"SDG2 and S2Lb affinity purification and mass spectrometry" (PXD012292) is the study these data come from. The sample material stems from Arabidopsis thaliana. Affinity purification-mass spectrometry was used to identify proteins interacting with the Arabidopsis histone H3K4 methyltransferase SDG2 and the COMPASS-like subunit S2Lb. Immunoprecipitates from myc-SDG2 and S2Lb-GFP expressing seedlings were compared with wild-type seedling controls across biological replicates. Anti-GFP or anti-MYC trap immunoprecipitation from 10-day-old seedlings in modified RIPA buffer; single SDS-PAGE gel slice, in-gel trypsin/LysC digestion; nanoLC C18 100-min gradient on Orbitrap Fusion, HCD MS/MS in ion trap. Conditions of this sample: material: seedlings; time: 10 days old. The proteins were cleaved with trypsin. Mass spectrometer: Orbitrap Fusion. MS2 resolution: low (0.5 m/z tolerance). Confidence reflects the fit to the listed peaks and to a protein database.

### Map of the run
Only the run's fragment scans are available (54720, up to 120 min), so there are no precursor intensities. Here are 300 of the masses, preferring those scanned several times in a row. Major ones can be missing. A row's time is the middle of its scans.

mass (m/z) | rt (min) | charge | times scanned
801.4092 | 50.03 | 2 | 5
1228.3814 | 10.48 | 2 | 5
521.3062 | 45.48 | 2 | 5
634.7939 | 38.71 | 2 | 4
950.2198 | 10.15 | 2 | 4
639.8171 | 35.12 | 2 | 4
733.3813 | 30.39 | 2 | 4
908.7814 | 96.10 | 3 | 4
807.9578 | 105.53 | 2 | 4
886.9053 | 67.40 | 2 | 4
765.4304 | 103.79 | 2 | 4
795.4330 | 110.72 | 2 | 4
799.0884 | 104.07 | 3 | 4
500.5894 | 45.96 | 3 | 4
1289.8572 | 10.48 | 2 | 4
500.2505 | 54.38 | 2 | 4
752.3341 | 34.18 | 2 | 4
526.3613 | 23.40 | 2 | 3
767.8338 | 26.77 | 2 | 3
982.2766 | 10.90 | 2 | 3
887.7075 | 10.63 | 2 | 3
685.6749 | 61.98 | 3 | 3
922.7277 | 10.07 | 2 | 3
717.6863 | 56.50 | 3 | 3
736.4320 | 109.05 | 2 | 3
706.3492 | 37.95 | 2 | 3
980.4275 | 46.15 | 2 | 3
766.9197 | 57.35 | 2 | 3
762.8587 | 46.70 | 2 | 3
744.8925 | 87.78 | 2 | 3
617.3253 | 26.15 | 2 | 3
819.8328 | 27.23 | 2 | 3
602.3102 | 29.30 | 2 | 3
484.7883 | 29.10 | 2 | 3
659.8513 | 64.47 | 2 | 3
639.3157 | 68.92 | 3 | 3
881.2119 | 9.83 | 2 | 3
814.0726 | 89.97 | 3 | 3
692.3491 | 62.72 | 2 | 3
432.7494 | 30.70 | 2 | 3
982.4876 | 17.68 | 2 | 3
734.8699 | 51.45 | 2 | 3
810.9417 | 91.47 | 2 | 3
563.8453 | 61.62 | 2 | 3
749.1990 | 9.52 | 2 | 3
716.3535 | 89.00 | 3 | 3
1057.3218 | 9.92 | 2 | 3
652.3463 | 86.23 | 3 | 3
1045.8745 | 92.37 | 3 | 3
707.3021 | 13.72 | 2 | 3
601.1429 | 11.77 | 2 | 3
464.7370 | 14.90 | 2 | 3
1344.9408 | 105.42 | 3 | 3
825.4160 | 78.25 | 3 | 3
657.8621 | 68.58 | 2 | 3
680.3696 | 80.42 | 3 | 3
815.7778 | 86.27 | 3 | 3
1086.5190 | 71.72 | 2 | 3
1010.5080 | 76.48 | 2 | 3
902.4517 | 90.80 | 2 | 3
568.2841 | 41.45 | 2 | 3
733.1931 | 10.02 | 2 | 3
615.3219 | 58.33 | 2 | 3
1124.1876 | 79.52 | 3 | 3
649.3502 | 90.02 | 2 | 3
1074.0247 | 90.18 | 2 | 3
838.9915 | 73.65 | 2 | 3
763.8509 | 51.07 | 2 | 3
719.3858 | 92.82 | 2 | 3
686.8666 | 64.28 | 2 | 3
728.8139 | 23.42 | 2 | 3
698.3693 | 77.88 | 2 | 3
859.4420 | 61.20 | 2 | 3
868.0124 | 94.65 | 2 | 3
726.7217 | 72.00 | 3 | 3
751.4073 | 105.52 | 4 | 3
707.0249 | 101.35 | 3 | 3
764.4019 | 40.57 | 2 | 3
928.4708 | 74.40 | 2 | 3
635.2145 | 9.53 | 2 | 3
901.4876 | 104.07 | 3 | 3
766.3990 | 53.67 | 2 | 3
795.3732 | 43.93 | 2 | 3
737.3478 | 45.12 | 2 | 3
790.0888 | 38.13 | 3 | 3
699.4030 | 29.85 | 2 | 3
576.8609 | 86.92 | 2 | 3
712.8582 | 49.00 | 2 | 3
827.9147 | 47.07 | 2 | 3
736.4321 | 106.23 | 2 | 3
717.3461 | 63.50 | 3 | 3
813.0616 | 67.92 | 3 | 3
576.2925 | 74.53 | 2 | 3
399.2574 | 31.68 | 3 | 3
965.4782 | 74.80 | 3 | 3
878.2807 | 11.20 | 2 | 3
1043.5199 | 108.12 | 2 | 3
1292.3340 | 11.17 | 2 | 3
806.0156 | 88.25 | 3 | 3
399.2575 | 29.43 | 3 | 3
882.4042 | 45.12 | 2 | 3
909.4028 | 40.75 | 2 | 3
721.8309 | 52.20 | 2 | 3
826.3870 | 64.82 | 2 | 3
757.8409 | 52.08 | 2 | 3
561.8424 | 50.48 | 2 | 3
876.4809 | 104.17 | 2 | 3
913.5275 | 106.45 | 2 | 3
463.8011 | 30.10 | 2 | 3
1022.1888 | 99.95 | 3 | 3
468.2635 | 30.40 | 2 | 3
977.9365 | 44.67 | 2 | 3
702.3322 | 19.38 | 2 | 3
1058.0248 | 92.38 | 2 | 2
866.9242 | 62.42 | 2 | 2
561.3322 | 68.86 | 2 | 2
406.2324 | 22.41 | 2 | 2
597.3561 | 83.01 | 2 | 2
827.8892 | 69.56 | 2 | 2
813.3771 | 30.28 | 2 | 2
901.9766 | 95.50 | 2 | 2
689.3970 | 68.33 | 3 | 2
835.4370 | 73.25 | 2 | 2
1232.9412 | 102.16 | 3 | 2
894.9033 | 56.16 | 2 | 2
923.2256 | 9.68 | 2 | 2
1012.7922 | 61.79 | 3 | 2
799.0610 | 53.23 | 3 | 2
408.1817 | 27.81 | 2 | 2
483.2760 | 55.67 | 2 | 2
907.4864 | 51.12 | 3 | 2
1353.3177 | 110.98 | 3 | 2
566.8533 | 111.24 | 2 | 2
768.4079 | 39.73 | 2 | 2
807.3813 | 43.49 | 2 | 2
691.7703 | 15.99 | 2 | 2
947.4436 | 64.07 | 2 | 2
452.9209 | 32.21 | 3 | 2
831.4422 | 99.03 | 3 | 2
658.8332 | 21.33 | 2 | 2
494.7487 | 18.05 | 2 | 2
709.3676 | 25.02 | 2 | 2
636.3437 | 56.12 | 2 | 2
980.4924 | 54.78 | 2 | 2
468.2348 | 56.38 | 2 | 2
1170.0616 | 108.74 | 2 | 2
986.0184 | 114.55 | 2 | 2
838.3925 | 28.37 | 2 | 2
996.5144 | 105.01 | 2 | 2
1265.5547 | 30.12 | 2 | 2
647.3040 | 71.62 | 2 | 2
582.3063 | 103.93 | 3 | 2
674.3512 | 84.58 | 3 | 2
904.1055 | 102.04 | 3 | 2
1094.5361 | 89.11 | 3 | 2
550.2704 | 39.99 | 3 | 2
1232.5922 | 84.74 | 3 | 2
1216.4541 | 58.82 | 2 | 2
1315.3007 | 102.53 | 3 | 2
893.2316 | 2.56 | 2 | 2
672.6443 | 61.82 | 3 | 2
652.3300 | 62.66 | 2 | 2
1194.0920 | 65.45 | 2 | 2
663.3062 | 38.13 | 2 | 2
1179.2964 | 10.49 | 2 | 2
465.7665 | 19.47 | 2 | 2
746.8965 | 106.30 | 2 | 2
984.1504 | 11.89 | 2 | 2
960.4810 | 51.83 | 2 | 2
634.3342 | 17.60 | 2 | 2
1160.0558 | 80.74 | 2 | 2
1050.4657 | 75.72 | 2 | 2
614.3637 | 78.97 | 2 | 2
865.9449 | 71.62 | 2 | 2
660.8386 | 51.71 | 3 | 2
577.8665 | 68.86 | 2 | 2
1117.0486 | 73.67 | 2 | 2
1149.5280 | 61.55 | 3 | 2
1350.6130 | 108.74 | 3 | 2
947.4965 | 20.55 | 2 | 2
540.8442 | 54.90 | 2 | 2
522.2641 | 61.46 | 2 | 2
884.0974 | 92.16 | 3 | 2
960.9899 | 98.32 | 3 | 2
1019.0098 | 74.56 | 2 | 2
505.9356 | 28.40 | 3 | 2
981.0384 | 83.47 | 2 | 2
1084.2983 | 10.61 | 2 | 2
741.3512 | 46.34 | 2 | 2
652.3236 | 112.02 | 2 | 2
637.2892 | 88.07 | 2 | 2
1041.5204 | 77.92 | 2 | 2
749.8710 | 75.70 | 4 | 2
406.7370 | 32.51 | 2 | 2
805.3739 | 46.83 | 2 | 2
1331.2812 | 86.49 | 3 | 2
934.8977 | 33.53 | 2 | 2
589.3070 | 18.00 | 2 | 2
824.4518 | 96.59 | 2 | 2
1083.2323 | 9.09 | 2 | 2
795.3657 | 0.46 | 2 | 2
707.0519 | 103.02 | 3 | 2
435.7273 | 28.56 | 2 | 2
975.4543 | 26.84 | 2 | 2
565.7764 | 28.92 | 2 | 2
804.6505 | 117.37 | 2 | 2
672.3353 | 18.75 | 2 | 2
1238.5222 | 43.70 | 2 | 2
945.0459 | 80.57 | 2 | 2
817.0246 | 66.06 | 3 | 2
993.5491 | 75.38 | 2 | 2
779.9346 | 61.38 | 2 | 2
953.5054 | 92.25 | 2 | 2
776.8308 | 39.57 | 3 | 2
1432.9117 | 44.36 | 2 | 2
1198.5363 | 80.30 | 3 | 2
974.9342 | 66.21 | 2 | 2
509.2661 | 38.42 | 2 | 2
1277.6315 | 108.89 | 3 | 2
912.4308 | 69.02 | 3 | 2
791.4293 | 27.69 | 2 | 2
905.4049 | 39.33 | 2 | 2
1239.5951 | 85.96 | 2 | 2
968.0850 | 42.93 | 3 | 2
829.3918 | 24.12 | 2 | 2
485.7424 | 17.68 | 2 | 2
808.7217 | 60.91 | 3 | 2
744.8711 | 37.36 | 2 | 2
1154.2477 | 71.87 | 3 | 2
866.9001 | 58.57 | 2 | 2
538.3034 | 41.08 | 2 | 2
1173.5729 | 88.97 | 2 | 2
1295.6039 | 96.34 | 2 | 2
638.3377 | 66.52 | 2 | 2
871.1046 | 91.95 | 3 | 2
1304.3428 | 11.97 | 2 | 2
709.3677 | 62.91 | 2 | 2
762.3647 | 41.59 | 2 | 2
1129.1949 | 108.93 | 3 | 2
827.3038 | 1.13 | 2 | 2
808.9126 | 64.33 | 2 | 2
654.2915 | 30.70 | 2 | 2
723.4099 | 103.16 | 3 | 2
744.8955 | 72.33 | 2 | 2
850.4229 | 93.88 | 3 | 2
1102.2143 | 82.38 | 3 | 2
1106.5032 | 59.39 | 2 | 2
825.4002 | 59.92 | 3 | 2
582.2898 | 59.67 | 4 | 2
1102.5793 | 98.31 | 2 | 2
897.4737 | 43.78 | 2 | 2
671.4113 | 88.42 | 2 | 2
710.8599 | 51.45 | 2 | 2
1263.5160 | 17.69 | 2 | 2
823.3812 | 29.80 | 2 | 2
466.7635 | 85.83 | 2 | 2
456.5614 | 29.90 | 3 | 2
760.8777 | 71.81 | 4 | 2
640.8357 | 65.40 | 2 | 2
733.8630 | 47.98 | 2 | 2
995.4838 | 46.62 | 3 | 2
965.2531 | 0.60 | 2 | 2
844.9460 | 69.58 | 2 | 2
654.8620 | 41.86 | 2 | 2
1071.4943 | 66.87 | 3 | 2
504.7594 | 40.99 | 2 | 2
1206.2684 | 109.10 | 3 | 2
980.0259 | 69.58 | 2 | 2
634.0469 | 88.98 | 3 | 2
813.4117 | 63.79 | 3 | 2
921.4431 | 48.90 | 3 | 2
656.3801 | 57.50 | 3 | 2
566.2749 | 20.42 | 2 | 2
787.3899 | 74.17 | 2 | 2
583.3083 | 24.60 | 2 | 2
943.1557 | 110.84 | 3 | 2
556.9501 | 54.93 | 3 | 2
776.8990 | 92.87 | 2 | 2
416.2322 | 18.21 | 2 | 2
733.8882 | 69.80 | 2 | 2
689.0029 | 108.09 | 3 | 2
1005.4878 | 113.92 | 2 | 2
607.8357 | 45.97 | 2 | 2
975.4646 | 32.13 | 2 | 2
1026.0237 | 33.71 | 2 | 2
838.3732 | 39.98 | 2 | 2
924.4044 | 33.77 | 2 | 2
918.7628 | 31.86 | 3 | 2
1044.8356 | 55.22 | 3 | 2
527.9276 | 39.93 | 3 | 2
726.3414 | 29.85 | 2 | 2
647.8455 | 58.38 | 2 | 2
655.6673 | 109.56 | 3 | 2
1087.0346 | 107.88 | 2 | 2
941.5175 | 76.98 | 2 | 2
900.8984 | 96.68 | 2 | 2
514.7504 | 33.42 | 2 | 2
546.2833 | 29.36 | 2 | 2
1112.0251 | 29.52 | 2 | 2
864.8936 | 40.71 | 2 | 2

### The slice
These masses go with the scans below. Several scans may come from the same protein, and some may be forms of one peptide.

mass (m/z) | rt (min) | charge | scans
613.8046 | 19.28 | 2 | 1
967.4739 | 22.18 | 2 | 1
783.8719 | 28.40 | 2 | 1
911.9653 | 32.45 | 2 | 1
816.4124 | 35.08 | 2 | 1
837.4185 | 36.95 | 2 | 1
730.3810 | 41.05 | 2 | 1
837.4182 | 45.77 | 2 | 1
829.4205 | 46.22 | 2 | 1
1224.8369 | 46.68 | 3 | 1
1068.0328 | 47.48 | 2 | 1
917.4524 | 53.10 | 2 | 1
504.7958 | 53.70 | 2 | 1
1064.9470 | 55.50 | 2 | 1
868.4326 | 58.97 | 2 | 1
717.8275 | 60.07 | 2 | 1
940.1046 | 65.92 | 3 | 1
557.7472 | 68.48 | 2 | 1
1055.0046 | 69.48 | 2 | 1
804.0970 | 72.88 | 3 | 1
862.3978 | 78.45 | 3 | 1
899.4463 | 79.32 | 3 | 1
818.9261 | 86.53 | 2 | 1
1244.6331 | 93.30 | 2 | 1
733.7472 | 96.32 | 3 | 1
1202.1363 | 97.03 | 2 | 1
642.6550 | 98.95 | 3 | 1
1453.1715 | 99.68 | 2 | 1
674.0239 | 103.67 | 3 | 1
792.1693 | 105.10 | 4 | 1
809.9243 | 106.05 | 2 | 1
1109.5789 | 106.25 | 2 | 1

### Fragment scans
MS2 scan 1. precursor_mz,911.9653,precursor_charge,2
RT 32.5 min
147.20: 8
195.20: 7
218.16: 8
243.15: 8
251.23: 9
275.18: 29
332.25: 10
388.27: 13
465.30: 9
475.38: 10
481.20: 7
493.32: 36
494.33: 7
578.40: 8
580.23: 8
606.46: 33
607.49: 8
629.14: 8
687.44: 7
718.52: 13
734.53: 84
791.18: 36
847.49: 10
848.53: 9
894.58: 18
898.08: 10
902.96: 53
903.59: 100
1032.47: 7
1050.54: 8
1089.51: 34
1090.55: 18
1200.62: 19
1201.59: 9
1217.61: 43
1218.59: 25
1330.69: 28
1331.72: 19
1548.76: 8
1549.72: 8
Interpretation: EILHIQGGQC[Carbamidomethyl]GNQIGAK (prob. 0.99)
Ions assigned: 147.20 y1; 218.16 y2; 243.15 b2; 275.18 y3; 388.27 y4; 465.30 a4; 475.38 b4-H2O; 493.32 b4; 494.33 b4 iso1; 578.40 a5; 606.46 b5; 607.49 b5 iso1; 687.44 y7; 718.52 b13++; 734.53 b6 or y14++; 791.18 y15++; 847.49 y8; 848.53 b8; 902.96 prec-H2O++; 1032.47 y10; 1089.51 y11; 1090.55 y11 iso1; 1200.62 y12-NH3; 1201.59 y12-NH3 iso1; 1217.61 y12; 1218.59 y12 iso1; 1330.69 y13; 1331.72 y13 iso1; 1548.76 b14; 1549.72 b14 iso1

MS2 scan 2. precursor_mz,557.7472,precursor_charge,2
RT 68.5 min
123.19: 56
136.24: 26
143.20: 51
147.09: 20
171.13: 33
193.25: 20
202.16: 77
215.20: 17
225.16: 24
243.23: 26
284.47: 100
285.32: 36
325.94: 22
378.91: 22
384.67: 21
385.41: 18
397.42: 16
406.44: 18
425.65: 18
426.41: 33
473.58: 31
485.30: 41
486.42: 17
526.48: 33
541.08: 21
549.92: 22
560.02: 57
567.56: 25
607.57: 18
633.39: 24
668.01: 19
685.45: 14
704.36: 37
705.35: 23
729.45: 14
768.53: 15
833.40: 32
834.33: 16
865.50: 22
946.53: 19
Interpretation: unassigned

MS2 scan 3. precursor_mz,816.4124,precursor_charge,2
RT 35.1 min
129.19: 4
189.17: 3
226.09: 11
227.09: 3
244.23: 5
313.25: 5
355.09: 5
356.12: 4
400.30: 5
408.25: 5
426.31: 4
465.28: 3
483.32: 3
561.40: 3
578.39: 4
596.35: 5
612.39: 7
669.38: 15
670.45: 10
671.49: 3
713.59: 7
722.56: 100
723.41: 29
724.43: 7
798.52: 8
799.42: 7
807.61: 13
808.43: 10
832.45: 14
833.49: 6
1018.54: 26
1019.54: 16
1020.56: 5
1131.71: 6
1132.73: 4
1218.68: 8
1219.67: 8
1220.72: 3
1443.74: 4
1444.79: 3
Interpretation: STPQSIWYGPDRPK (prob. 0.99)
Ions assigned: 129.19 y1-H2O; 189.17 b2; 226.09 y2-H2O; 244.23 y2; 400.30 y3; 483.32 b5-H2O; 596.35 b6-H2O; 612.39 y5; 669.38 y6; 713.59 y12-H2O++; 722.56 y12++; 807.61 prec-H2O++; 832.45 y7; 833.49 y7 iso1; 1018.54 y8; 1019.54 y8 iso1; 1020.56 b9; 1131.71 y9; 1132.73 y9 iso1; 1218.68 y10; 1443.74 y12; 1444.79 y12 iso1

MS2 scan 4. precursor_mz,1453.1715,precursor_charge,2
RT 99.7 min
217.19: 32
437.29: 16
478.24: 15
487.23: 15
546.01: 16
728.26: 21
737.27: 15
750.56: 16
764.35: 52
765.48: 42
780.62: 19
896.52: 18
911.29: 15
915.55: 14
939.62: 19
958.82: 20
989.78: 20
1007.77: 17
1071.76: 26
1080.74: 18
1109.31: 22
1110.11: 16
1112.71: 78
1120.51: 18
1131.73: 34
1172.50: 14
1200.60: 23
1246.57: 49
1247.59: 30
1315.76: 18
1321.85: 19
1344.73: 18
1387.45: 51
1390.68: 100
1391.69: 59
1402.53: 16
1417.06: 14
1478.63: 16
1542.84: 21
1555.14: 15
Interpretation: no peptide assigned

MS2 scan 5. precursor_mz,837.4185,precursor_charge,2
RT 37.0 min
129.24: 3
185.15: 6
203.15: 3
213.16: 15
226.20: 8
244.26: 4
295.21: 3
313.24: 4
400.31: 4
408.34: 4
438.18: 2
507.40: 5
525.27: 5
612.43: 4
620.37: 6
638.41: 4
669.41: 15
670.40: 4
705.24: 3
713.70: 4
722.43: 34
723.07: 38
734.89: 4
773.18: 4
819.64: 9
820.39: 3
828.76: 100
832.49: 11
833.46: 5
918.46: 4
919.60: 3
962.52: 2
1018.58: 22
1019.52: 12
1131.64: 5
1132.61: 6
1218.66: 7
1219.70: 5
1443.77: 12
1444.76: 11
Compared with scan 3, this peptide measures about 42.01 Da heavier. Shared peaks include scan 3's y5, y6, y7, y8, y9, y10, y12 and y12++.
Interpretation: [Acetyl]-STPQSIWYGPDRPK (prob. 0.85)
Ions assigned: 129.24 y1-H2O; 203.15 a2; 213.16 b2-H2O; 226.20 y2-H2O; 244.26 y2; 400.31 y3; 438.18 b4-H2O; 525.27 b5-H2O; 612.43 y5; 638.41 b6-H2O; 669.41 y6; 670.40 y6 iso1; 722.43 y12++; 773.18 y13++; 828.76 prec-H2O++; 832.49 y7; 833.46 y7 iso1; 1018.58 y8; 1019.52 y8 iso1; 1131.64 y9; 1218.66 y10; 1219.70 y10 iso1; 1443.77 y12; 1444.76 y12 iso1

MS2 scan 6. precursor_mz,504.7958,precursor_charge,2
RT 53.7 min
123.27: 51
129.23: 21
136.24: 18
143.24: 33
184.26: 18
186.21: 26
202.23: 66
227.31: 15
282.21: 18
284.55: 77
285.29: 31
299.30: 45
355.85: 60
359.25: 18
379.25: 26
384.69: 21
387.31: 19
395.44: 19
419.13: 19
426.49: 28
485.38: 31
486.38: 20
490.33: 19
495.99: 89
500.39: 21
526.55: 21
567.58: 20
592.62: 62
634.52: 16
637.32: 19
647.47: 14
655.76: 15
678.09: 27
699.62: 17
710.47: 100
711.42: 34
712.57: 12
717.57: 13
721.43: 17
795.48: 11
Interpretation: KGIDPLTHK (prob. 0.35) or KGIDPITHK (prob. 0.35)
Mass alone cannot separate the I and L versions.
Ions assigned, assuming the first: 129.23 y1-H2O; 186.21 b2; 282.21 b3-NH3; 299.30 b3; 355.85 y6++; 495.99 prec-H2O++; 710.47 y6; 711.42 y6 iso1

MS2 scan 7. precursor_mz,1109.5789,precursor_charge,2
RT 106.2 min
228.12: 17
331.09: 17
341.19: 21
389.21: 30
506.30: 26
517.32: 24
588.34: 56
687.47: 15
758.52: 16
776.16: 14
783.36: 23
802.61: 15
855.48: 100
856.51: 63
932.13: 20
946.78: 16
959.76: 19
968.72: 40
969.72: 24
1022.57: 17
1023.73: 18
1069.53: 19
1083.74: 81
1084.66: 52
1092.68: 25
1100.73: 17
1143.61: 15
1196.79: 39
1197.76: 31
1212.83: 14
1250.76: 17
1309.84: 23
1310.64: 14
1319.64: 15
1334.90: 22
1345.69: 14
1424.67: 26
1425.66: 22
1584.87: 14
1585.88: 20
Interpretation: ASSIFQC[Carbamidomethyl]DLLDLPAVAQLEK (prob. 0.99)
Ions assigned: 228.12 b3-H2O; 331.09 a4; 341.19 b4-H2O; 389.21 y3; 506.30 b5; 517.32 y4; 588.34 y5; 687.47 y6; 758.52 y7; 855.48 y8; 856.51 y8 iso1; 968.72 y9; 969.72 y9 iso1; 1022.57 b9; 1083.74 y10; 1084.66 y10 iso1; 1100.73 prec-H2O++; 1196.79 y11; 1197.76 y11 iso1; 1250.76 b11; 1309.84 y12; 1345.69 b12-H2O; 1424.67 y13; 1425.66 y13 iso1; 1584.87 y14

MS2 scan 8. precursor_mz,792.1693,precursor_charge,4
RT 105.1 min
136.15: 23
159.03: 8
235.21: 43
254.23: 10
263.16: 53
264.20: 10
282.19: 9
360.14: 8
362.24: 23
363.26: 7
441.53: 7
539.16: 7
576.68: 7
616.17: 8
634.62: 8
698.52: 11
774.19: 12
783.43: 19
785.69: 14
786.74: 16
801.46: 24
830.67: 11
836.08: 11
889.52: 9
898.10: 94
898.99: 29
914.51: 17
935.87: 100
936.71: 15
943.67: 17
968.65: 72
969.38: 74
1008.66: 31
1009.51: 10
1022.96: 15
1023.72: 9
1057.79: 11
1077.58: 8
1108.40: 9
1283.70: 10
Interpretation: VYVIGEEGILKELELAGFQYLGGPDDGKR (prob. 0.90)
Ions assigned: 136.15 Y immonium; 235.21 a2; 263.16 b2; 360.14 y3; 362.24 b3; 363.26 b3 iso1; 539.16 y10++; 698.52 y19+++; 774.19 y21+++; 783.43 y8-H2O; 786.74 b14++ or y22-H2O+++; 801.46 y8; 836.08 y23+++; 898.10 y25+++; 914.51 y9; 935.87 y26+++; 968.65 y27+++; 1022.96 y28+++; 1077.58 y10

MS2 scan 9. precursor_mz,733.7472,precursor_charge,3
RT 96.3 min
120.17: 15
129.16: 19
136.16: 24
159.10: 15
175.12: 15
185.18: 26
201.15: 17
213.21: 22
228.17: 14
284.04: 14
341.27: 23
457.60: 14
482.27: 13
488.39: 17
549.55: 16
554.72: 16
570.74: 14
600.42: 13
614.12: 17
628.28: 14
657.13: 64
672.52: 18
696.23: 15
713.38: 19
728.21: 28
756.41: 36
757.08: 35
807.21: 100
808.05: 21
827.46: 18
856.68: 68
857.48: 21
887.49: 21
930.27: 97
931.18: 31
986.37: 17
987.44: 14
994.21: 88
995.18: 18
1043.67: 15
Interpretation: LVQFVTGIDNIRDVIPFPR (prob. 0.99)
Ions assigned: 120.17 F immonium; 175.12 y1; 185.18 a2; 213.21 b2; 341.27 b3; 488.39 b4; 614.12 y10++; 696.23 y18+++; 756.41 y13++; 807.21 y14++; 856.68 y15++; 930.27 y16++; 994.21 y17++; 1043.67 y18++

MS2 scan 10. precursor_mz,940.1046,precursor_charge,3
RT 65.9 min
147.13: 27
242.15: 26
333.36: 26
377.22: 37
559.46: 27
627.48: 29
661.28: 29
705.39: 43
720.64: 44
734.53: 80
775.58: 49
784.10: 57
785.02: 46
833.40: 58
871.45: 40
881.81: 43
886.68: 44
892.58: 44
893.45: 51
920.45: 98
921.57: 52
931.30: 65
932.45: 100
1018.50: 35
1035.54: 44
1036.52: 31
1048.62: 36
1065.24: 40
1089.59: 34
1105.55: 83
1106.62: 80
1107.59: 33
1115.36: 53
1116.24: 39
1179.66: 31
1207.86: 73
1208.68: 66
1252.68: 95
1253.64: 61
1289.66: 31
Interpretation: SGPYGQTFRPDNFVFGQSGAGNNW[Oxidation]AK (prob. 0.35)
Ions assigned: 147.13 y1; 242.15 b3; 661.28 y18+++ or b12++; 705.39 y6; 734.53 b13++; 784.10 b14++; 833.40 y8; 920.45 y9; 921.57 y9 iso1; 1048.62 y10 or b20-H2O++; 1105.55 y11; 1115.36 y20++; 1207.86 y22++; 1252.68 y12; 1253.64 y12 iso1

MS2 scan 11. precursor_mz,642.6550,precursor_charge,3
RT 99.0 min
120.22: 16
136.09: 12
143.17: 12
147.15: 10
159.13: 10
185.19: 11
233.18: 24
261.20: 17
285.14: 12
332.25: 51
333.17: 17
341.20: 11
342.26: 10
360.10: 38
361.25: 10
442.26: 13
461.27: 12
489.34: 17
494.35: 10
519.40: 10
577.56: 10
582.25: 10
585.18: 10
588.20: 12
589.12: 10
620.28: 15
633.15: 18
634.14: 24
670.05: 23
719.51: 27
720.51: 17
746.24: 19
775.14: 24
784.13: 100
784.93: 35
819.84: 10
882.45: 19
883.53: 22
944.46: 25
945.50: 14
Interpretation: [Delta:H(2)C(2)]-FWEVVNLEHGIDQTGR (prob. 0.85)
Ions assigned: 120.22 F immonium; 159.13 W immonium; 332.25 a2; 360.10 b2; 361.25 b2 iso1; 442.26 y8++; 461.27 y4; 489.34 b3; 585.18 y15+++; 588.20 b4; 620.28 y11++; 670.05 y12++; 719.51 y13++; 746.24 y7; 784.13 y14++; 883.53 y8

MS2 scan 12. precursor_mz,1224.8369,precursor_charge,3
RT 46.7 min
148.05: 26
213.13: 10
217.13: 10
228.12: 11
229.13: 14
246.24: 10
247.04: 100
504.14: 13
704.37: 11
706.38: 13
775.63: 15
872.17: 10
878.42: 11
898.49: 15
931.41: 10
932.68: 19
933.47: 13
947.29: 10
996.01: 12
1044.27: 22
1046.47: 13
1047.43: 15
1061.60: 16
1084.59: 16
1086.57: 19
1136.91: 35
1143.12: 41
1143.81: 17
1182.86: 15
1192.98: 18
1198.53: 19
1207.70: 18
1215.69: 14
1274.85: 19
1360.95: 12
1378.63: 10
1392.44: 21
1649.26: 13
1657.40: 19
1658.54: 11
Interpretation: SASESEDGDSVEANNASEDGDTVEDKNTSEENIVE (prob. 0.90)
Ions assigned: 148.05 y1; 228.12 b3-H2O; 229.13 y2-H2O; 246.24 b3; 247.04 y2; 706.38 b7; 878.42 b9; 947.29 b10-H2O or y17++; 1046.47 y19-H2O++ or b11-H2O; 1084.59 b22++; 1198.53 b24++; 1378.63 b14; 1657.40 b32++

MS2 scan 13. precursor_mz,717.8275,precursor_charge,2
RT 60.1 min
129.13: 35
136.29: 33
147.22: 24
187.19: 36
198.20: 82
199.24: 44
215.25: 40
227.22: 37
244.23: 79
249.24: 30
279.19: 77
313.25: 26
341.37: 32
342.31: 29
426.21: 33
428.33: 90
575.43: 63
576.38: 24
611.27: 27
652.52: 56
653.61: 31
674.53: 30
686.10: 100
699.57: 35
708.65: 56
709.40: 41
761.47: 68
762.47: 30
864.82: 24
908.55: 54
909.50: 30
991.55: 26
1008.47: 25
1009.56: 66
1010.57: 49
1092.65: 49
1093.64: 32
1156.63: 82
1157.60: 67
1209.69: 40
Interpretation: MM[Oxidation]M[Oxidation]TFSVFPSPK (prob. 0.65) or M[Oxidation]MM[Oxidation]TFSVFPSPK (prob. 0.35)
Same sequence; the site is what is uncertain.
Ions assigned, assuming the first: 129.13 y1-H2O; 147.22 y1; 244.23 y2; 279.19 b2; 313.25 y3-H2O; 426.21 b3; 428.33 y4; 575.43 y5; 576.38 y5 iso1; 652.52 y11++; 674.53 y6; 708.65 prec-H2O++; 761.47 y7; 762.47 y7 iso1; 908.55 y8; 909.50 y8 iso1; 991.55 y9-H2O; 1009.56 y9; 1010.57 y9 iso1; 1156.63 y10; 1157.60 y10 iso1

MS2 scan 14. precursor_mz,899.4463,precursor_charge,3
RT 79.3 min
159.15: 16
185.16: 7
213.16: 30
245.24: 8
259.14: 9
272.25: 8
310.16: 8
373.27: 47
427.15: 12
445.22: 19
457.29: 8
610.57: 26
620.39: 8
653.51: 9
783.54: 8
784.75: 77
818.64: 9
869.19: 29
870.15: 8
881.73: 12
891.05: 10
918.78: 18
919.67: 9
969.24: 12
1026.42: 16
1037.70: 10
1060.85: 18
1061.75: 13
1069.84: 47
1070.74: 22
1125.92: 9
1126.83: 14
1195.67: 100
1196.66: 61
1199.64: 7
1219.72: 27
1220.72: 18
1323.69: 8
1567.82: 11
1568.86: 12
Interpretation: EEWISN[Deamidated]TVTAVM[Oxidation]VPPHIDGSEIVR (prob. 0.40)
Ions assigned: 159.15 W immonium; 185.16 y3-H2O++; 259.14 b2; 427.15 b3-H2O; 445.22 b3; 610.57 y11++; 818.64 y15++; 869.19 y16++; 918.78 y17++; 969.24 y18++; 1026.42 y19++; 1069.84 y20++; 1126.83 y21++; 1219.72 y11; 1220.72 y11 iso1

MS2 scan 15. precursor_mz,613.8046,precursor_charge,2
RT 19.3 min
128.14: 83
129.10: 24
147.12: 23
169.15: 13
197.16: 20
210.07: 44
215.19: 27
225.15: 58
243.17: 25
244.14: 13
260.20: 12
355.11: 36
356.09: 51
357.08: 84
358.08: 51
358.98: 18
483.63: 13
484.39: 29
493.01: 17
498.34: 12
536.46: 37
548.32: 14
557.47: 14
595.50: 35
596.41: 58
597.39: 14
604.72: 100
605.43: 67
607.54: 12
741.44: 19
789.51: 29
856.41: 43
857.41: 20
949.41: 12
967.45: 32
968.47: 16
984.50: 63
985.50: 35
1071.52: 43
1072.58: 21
Interpretation: [Acetyl]-LSQDENHTIK (prob. 0.80)
Ions assigned: 128.14 a1; 147.12 y1; 215.19 a2; 225.15 b2-H2O; 243.17 b2; 260.20 y2; 493.01 y8++; 498.34 y4; 536.46 y9++; 604.72 prec-H2O++; 741.44 y6; 856.41 y7; 857.41 y7 iso1; 949.41 b8-H2O; 967.45 b8; 968.47 b8 iso1; 984.50 y8; 985.50 y8 iso1; 1071.52 y9; 1072.58 y9 iso1

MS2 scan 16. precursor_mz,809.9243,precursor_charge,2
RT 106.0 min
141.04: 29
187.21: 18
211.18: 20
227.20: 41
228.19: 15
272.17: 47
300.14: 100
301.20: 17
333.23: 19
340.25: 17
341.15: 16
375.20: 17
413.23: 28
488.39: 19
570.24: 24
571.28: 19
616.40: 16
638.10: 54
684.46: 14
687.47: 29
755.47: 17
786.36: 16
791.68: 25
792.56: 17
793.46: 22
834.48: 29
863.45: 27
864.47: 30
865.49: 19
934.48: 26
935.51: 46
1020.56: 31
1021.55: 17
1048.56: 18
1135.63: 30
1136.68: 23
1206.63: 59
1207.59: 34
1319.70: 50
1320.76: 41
Interpretation: IWIADWFAQLNNK (prob. 0.99)
Ions assigned: 272.17 a2; 300.14 b2; 375.20 y3; 413.23 b3; 488.39 y4; 616.40 y5; 687.47 y6; 834.48 y7; 1020.56 y8; 1021.55 y8 iso1; 1135.63 y9; 1136.68 y9 iso1; 1206.63 y10; 1207.59 y10 iso1; 1319.70 y11; 1320.76 y11 iso1

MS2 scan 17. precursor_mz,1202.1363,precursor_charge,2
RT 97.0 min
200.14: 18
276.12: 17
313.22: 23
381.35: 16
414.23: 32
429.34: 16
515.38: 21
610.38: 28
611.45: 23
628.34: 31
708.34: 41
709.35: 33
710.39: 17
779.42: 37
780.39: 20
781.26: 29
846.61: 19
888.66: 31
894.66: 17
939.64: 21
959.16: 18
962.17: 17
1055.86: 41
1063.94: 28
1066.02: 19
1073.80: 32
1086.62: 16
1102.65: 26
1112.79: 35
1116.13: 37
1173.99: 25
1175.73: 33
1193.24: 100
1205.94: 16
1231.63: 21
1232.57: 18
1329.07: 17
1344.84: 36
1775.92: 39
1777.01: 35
Interpretation: QAITLTPGNYIEAQNWLTITR (prob. 0.90)
Ions assigned: 200.14 b2; 276.12 y2; 313.22 b3; 414.23 b4; 610.38 b6-H2O; 628.34 b6; 708.34 b7-NH3; 888.66 y15++; 1102.65 y9; 1193.24 prec-H2O++; 1231.63 y10; 1232.57 y10 iso1; 1344.84 y11; 1775.92 y15; 1777.01 y15 iso1

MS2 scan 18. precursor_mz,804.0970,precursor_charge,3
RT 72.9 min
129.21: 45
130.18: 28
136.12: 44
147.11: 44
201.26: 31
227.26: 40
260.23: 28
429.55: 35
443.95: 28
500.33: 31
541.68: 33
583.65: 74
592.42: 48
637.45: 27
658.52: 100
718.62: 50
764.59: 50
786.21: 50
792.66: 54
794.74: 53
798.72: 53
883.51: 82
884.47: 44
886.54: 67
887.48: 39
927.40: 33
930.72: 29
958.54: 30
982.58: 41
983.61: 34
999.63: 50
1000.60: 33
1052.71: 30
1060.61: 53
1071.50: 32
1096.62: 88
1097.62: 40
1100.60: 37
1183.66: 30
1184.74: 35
Interpretation: LQLRDPYITTLNVC[Carbamidomethyl]QAYTLK (prob. 0.90)
Ions assigned: 129.21 y1-H2O; 136.12 Y immonium; 147.11 y1; 260.23 y2; 443.95 b7++; 500.33 b8++; 764.59 b13++; 883.51 y7; 884.47 y7 iso1; 886.54 b7; 887.48 b7 iso1; 982.58 y8; 999.63 b8; 1000.60 b8 iso1; 1096.62 y9; 1097.62 y9 iso1; 1100.60 b9; 1183.66 b10-H2O

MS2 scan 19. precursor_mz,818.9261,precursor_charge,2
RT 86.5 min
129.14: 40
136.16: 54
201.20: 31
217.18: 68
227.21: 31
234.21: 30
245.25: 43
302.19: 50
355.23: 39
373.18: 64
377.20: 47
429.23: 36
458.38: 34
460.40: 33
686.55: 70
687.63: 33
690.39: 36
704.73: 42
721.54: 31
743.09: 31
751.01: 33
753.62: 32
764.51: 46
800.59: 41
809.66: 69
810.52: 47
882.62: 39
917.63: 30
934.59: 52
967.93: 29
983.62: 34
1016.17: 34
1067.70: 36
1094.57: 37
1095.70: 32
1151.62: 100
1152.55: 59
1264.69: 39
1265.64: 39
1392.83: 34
Interpretation: MLGALGC[Carbamidomethyl]TFPEILSK (prob. 0.99)
Ions assigned: 129.14 y1-H2O; 217.18 a2; 227.21 b2-H2O; 234.21 y2; 245.25 b2; 302.19 b3; 355.23 b4-H2O; 373.18 b4; 460.40 y4; 686.55 y6; 687.63 y6 iso1; 753.62 y14++; 809.66 prec-H2O++; 917.63 y8-NH3; 934.59 y8; 1094.57 y9; 1095.70 y9 iso1; 1151.62 y10; 1152.55 y10 iso1; 1264.69 y11; 1265.64 y11 iso1; 1392.83 y13

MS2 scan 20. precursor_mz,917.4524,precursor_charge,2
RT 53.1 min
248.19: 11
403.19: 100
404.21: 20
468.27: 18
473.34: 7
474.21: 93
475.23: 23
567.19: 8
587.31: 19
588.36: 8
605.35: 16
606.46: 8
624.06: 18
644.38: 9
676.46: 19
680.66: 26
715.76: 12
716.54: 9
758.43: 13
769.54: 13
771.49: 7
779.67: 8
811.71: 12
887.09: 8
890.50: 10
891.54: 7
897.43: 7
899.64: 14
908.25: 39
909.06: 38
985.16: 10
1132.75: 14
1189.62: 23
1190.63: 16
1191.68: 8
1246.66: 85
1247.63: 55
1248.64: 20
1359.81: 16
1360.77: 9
Interpretation: unknown

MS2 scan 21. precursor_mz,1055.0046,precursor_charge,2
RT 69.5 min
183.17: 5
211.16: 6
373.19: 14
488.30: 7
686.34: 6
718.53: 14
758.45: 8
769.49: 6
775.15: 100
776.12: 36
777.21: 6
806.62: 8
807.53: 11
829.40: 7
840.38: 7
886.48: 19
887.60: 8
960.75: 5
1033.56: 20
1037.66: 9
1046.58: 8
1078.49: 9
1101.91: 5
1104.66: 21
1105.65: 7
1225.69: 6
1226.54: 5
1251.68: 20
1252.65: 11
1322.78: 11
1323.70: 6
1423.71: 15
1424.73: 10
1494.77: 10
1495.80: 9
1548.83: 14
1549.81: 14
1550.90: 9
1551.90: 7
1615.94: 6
Interpretation: GAAGAESAATAFAFGAGNVDPTR (prob. 0.99)
Ions assigned: 183.17 b3-NH3; 373.19 y3; 488.30 y4; 686.34 b9; 758.45 y7; 769.49 b10-H2O; 829.40 y8; 840.38 b11-H2O; 886.48 y9; 887.60 y9 iso1; 1033.56 y10; 1104.66 y11; 1105.65 y11 iso1; 1251.68 y12; 1252.65 y12 iso1; 1322.78 y13; 1423.71 y14; 1424.73 y14 iso1; 1494.77 y15; 1495.80 y15 iso1; 1548.83 y16-NH3; 1549.81 y16-NH3 iso1

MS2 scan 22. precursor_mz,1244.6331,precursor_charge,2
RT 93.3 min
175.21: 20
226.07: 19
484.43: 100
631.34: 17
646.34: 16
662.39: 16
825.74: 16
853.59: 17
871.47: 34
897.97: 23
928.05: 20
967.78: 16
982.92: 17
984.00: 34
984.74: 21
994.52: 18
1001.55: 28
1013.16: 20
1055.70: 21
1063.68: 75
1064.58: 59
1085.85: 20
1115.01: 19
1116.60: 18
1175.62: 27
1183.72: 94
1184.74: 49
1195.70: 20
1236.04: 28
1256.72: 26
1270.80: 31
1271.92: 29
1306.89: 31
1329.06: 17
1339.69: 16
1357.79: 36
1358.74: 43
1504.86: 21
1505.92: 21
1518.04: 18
Interpretation: GLIQSDQELFSSPDASDTLPLVR (prob. 0.90)
Ions assigned: 175.21 y1; 484.43 y4; 853.59 b8-H2O; 871.47 b8; 984.74 b9; 1183.72 y11; 1184.74 y11 iso1; 1236.04 prec-H2O++; 1270.80 y12; 1271.92 y12 iso1; 1339.69 y13-H2O; 1357.79 y13; 1504.86 y14; 1505.92 y14 iso1

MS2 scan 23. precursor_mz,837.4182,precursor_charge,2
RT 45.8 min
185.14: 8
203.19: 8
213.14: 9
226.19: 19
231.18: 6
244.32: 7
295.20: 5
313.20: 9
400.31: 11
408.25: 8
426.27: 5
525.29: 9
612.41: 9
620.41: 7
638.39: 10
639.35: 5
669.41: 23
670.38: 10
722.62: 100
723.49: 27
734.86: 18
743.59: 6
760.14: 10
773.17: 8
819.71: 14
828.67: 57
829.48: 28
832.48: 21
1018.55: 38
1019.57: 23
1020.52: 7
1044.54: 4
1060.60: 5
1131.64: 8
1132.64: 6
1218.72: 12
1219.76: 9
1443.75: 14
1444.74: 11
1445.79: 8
Same precursor as scan 5, but 9 min later. Shared peaks include that scan's y6, y7, y8, y9, y10, y12, y12++ and y13++.
Interpretation: [Acetyl]-STPQSIWYGPDRPK (prob. 0.80)
Ions assigned: 203.19 a2; 213.14 b2-H2O; 226.19 y2-H2O; 231.18 b2; 244.32 y2; 400.31 y3; 525.29 b5-H2O; 612.41 y5; 638.39 b6-H2O; 669.41 y6; 670.38 y6 iso1; 722.62 y12++; 773.17 y13++; 828.67 prec-H2O++; 832.48 y7; 1018.55 y8; 1019.57 y8 iso1; 1044.54 b9-H2O; 1131.64 y9; 1132.64 y9 iso1; 1218.72 y10; 1219.76 y10 iso1; 1443.75 y12; 1444.74 y12 iso1

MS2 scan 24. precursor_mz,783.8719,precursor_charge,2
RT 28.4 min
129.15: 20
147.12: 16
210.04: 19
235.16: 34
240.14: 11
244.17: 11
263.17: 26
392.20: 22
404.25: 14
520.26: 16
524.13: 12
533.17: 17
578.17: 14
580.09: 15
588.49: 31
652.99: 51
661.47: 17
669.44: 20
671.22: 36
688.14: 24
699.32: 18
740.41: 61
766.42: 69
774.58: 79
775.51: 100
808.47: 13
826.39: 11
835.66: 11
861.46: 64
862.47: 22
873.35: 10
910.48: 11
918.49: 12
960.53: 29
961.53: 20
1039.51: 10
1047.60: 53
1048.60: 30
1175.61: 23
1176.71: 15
Interpretation: DFEQSVEAQETRK (prob. 0.99)
Ions assigned: 129.15 y1-H2O; 147.12 y1; 235.16 a2; 263.17 b2; 392.20 b3; 404.25 y3; 520.26 b4; 588.49 y10++; 652.99 y11++; 661.47 y5; 774.58 prec-H2O++; 861.46 y7; 862.47 y7 iso1; 960.53 y8; 961.53 y8 iso1; 1047.60 y9; 1048.60 y9 iso1; 1175.61 y10; 1176.71 y10 iso1

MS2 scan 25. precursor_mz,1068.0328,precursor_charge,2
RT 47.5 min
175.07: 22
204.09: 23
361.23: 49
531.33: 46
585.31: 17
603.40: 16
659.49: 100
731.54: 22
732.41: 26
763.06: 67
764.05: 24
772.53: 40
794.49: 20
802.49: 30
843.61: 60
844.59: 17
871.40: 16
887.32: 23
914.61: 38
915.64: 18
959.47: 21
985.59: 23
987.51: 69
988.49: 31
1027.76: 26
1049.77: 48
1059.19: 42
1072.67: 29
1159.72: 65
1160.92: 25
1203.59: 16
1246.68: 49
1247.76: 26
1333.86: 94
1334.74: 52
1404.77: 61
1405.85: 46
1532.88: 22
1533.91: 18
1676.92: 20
Interpretation: VTEEGSQASSSSAAAIQGLSVR (prob. 0.99)
Ions assigned: 175.07 y1; 361.23 y3; 531.33 y5; 585.31 b6-H2O; 603.40 b6; 659.49 y6; 731.54 b7; 772.53 y7; 802.49 b8; 843.61 y8; 844.59 y8 iso1; 871.40 b9-H2O; 914.61 y9; 915.64 y9 iso1; 959.47 b10-NH3; 985.59 y10; 1059.19 prec-H2O++; 1072.67 y11; 1159.72 y12; 1203.59 b13-H2O; 1246.68 y13; 1247.76 y13 iso1; 1333.86 y14; 1334.74 y14 iso1; 1404.77 y15; 1405.85 y15 iso1; 1532.88 y16; 1533.91 y16 iso1; 1676.92 y18

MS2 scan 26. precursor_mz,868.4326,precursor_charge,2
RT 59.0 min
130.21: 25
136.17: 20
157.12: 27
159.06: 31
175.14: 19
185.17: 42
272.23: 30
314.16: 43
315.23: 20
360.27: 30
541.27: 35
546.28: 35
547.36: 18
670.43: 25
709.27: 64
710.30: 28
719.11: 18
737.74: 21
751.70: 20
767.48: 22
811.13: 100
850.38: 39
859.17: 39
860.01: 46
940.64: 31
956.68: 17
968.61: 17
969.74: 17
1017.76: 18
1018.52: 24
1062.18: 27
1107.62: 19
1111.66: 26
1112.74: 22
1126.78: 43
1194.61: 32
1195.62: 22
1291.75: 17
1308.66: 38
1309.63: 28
Interpretation: AIELNSNNAVYWANR with an M+1 precursor (prob. 0.99)
Ions assigned: 136.17 Y immonium; 157.12 a2 or y1-H2O; 159.06 W immonium; 175.14 y1; 185.17 b2; 272.23 y2-NH3; 314.16 b3; 360.27 y3; 541.27 b5; 546.28 y4; 709.27 y5; 710.30 y5 iso1; 859.17 prec-H2O++; 1107.62 y9; 1194.61 y10; 1195.62 y10 iso1; 1308.66 y11; 1309.63 y11 iso1

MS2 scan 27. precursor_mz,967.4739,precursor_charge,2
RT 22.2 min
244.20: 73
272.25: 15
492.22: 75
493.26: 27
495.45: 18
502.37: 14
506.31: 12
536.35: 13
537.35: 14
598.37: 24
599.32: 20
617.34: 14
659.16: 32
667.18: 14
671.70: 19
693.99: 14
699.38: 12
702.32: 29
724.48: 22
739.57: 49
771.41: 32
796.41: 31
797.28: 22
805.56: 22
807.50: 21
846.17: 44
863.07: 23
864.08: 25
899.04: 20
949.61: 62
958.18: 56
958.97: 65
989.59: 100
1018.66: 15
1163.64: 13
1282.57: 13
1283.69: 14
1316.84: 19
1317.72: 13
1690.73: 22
Interpretation: DAQGHGTHTASTAAGDIVPK (prob. 0.90)
Ions assigned: 244.20 y2; 492.22 b5-NH3; 493.26 b5-NH3 iso1; 506.31 y11-H2O++; 667.18 b7; 699.38 y7; 796.41 b17++; 846.17 b18++; 1690.73 b18

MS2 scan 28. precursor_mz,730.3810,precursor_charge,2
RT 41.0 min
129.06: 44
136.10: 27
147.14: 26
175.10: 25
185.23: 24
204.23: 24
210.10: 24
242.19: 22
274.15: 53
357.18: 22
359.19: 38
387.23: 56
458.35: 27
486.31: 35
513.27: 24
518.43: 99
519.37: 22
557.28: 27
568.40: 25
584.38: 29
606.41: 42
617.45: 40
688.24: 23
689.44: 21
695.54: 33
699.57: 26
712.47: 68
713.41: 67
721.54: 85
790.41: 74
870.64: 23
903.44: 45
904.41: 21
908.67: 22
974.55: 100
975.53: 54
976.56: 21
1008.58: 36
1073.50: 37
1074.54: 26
Interpretation: ASDLVALSGGHTFGK (prob. 0.99)
Ions assigned: 129.06 y1-H2O; 147.14 y1; 204.23 y2; 274.15 b3; 359.19 a4; 387.23 b4; 458.35 a5; 486.31 b5; 557.28 b6; 721.54 prec-H2O++; 790.41 y8; 903.44 y9; 904.41 y9 iso1; 974.55 y10; 975.53 y10 iso1; 1008.58 b11; 1073.50 y11; 1074.54 y11 iso1

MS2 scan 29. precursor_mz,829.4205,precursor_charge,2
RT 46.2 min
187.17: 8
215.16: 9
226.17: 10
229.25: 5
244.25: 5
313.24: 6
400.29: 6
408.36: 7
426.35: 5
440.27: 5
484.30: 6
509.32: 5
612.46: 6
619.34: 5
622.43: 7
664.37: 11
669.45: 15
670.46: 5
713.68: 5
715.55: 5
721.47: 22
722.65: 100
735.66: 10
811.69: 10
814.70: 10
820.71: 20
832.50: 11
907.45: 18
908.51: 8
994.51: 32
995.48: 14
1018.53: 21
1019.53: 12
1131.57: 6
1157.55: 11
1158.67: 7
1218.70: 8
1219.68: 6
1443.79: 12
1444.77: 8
Compared with scan 3, the neutral mass is about 26.02 Da heavier. The peaks in common include that scan's y3, y6, y7, y8, y9, y10, y12 and y12++. Shifted by that mass: scan 3's b2 to 215.16.
Interpretation: [Delta:H(2)C(2)]-STPQSIWYGPDRPK (prob. 0.85)
Ions assigned: 187.17 a2; 215.16 b2; 226.17 y2-H2O; 244.25 y2; 400.29 y3; 440.27 b4; 509.32 b5-H2O; 622.43 b6-H2O; 669.45 y6; 670.46 y6 iso1; 722.65 y12++; 820.71 prec-H2O++; 832.50 y7; 1018.53 y8; 1019.53 y8 iso1; 1131.57 y9; 1218.70 y10; 1219.68 y10 iso1; 1443.79 y12; 1444.77 y12 iso1

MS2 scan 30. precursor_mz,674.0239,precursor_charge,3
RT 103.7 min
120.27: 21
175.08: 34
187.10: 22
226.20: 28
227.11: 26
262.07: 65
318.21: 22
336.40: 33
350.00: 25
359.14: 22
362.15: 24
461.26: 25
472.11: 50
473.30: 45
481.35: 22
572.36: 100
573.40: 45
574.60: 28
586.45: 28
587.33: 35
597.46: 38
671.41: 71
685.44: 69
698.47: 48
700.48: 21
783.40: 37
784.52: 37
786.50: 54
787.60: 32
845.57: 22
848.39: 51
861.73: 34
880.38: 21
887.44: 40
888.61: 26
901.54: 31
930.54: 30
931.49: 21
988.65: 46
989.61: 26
Interpretation: TC[Carbamidomethyl]PQVFDIATTTIVNALR (prob. 0.99)
Ions assigned: 120.27 F immonium; 175.08 y1; 262.07 b2; 359.14 b3; 473.30 y4; 481.35 b8++; 572.36 y5; 573.40 y5 iso1; 587.33 y11++; 685.44 y6; 786.50 y7; 787.60 y7 iso1; 848.39 b7; 880.38 y16++; 887.44 y8; 888.61 y8 iso1; 988.65 y9; 989.61 y9 iso1

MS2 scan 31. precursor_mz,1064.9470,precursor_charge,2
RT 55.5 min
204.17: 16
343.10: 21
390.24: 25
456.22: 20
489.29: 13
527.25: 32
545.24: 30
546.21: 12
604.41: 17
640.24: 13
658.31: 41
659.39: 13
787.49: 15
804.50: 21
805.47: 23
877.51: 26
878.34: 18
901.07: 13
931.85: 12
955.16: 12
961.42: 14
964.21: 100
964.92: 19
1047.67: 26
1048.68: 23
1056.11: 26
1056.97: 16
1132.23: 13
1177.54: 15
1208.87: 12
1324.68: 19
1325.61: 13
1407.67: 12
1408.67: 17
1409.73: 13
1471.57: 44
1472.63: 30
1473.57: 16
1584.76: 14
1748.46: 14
Interpretation: SDPSSAIFM[Oxidation]EDEEADVNEK (prob. 0.99)
Ions assigned: 390.24 y3; 456.22 b5-H2O; 489.29 y4; 527.25 b6-H2O; 545.24 b6; 546.21 b6 iso1; 604.41 y5; 640.24 b7-H2O; 658.31 b7; 659.39 b7 iso1; 787.49 b8-H2O or y7-NH3; 804.50 y7; 805.47 b8; 955.16 y17-H2O++; 964.21 y17++; 1056.11 prec-H2O++; 1177.54 y10; 1324.68 y11; 1471.57 y12; 1472.63 y12 iso1; 1584.76 y13

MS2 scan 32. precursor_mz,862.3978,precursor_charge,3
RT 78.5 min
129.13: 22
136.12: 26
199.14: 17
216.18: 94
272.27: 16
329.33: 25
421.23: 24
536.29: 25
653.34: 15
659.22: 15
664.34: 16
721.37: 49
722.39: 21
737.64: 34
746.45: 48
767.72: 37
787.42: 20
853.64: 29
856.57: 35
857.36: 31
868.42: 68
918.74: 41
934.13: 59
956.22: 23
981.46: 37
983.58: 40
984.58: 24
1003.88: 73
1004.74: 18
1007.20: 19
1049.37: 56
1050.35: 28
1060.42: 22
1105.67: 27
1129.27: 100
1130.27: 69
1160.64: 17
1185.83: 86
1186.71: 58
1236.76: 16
Interpretation: SQIC[Carbamidomethyl]MVGDRLDTDILFGQN[Deamidated]GGC[Carbamidomethyl]K (prob. 0.98)
Ions assigned: 129.13 y1-H2O; 199.14 b2-NH3; 216.18 b2; 329.33 b3; 421.23 y4; 536.29 y5; 664.34 y6; 721.37 y7; 722.39 y7 iso1; 746.45 b13++; 856.57 prec-H2O+++; 868.42 y8; 934.13 y17++; 981.46 y9; 983.58 y18++; 1049.37 y19++; 1129.27 y20++; 1160.64 b10; 1185.83 y21++

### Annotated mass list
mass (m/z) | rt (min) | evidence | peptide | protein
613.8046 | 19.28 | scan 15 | [Acetyl]-LSQDENHTIK (uncertain) | AGT1, if the peptide is right
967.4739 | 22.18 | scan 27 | DAQGHGTHTASTAAGDIVPK | SBTI1.1
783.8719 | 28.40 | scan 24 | DFEQSVEAQETRK | VHA-C
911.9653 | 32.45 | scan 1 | EILHIQGGQC[Carbamidomethyl]GNQIGAK | TUBB3 (or a close relative)
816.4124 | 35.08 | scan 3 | STPQSIWYGPDRPK | LHCB2.2 (or a close relative)
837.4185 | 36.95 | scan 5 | [Acetyl]-STPQSIWYGPDRPK | LHCB2.2 (or a close relative)
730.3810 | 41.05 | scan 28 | ASDLVALSGGHTFGK | PER37
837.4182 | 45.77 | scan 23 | [Acetyl]-STPQSIWYGPDRPK (uncertain) | LHCB2.2 (or a close relative), if the peptide is right
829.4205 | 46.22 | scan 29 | [Delta:H(2)C(2)]-STPQSIWYGPDRPK | LHCB2.2 (or a close relative)
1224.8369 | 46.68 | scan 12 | SASESEDGDSVEANNASEDGDTVEDKNTSEENIVE | RRM domain-containing protein (A0A178W0G5)
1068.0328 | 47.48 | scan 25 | VTEEGSQASSSSAAAIQGLSVR | F14P3.15
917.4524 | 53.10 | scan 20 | no label | -
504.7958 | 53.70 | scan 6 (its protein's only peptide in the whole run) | KGIDPLTHK (only a guess) | MYB122, if the peptide is right (rests on one peptide)
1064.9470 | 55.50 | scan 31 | SDPSSAIFM[Oxidation]EDEEADVNEK | At1g28350
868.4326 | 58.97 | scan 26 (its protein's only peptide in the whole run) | AIELNSNNAVYWANR with an M+1 precursor | PAPP5 (rests on one peptide)
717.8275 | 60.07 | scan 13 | MM[Oxidation]M[Oxidation]TFSVFPSPK (site uncertain) | TUBB7 (or a close relative)
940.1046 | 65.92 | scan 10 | SGPYGQTFRPDNFVFGQSGAGNNW[Oxidation]AK (only a guess) | TUBB3, if the peptide is right
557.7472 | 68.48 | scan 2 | no label | -
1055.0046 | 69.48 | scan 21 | GAAGAESAATAFAFGAGNVDPTR | SBTI1.1
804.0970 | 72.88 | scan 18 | LQLRDPYITTLNVC[Carbamidomethyl]QAYTLK | phosphoenolpyruvate carboxylase (A0A7G2EJX0)
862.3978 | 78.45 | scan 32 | SQIC[Carbamidomethyl]MVGDRLDTDILFGQN[Deamidated]GGC[Carbamidomethyl]K | PGLP1B (or a close relative)
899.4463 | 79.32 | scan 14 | EEWISN[Deamidated]TVTAVM[Oxidation]VPPHIDGSEIVR (only a guess) | AGT1, if the peptide is right
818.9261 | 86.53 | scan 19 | MLGALGC[Carbamidomethyl]TFPEILSK | LHCB2.2 (or a close relative)
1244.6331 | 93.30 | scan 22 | GLIQSDQELFSSPDASDTLPLVR | PER37
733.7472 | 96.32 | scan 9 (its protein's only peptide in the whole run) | LVQFVTGIDNIRDVIPFPR | SYNO (rests on one peptide)
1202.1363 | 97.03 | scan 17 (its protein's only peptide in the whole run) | QAITLTPGNYIEAQNWLTITR | ycf3 (rests on one peptide)
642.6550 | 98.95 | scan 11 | [Delta:H(2)C(2)]-FWEVVNLEHGIDQTGR | TUBB7
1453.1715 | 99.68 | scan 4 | no label | -
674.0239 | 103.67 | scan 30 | TC[Carbamidomethyl]PQVFDIATTTIVNALR | PER37
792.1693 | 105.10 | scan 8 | VYVIGEEGILKELELAGFQYLGGPDDGKR | PGLP1B (or a close relative)
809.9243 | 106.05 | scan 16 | IWIADWFAQLNNK | At1g28350 (or a close relative)
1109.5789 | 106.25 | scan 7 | ASSIFQC[Carbamidomethyl]DLLDLPAVAQLEK | F14P3.15

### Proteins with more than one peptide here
- Scans 3, 5, 19 and 29: 2 peptides of Chlorophyll a-b binding protein 2.2, chloroplastic (LHCB2.2, Q9S7J7). These scans cover residues 43-56 and 106-120 of its 265 residues. Each could also come from a close relative. Scan 23 may belong here too.
- Scans 7 and 25: 2 peptides of Eukaryotic translation initiation factor 3 subunit M (F14P3.15, Q8W4A0). These scans cover residues 233-252 and 396-417 of its 417 residues.
- Scans 8 and 32: 2 peptides of Phosphoglycolate phosphatase 1B, chloroplastic (PGLP1B, P0DKC4). These scans cover residues 166-194 and 299-321 of its 362 residues. Each could also come from a close relative.
- Scans 11 and 13: 2 peptides of Tubulin beta-7 chain (TUBB7, P29515). These scans cover residues 20-35 and 163-174 of its 449 residues. 1 of the peptides could also come from a close relative.
- Scans 16 and 31: 2 peptides of Tyrosine--tRNA ligase 2, cytoplasmic (At1g28350, F4HWL4). These scans cover residues 469-481 and 627-645 of its 748 residues. 1 of the peptides could also come from a close relative.
- Scans 21 and 27: 2 peptides of Subtilisin-like protease SBT1.1 (SBTI1.1, Q84WS0). These scans cover residues 221-240 and 599-621 of its 774 residues.
- Scans 22, 28 and 30: 3 peptides of Peroxidase 37 (PER37, Q9LDN9). These scans cover residues 32-49, 182-196 and 264-286 of its 346 residues.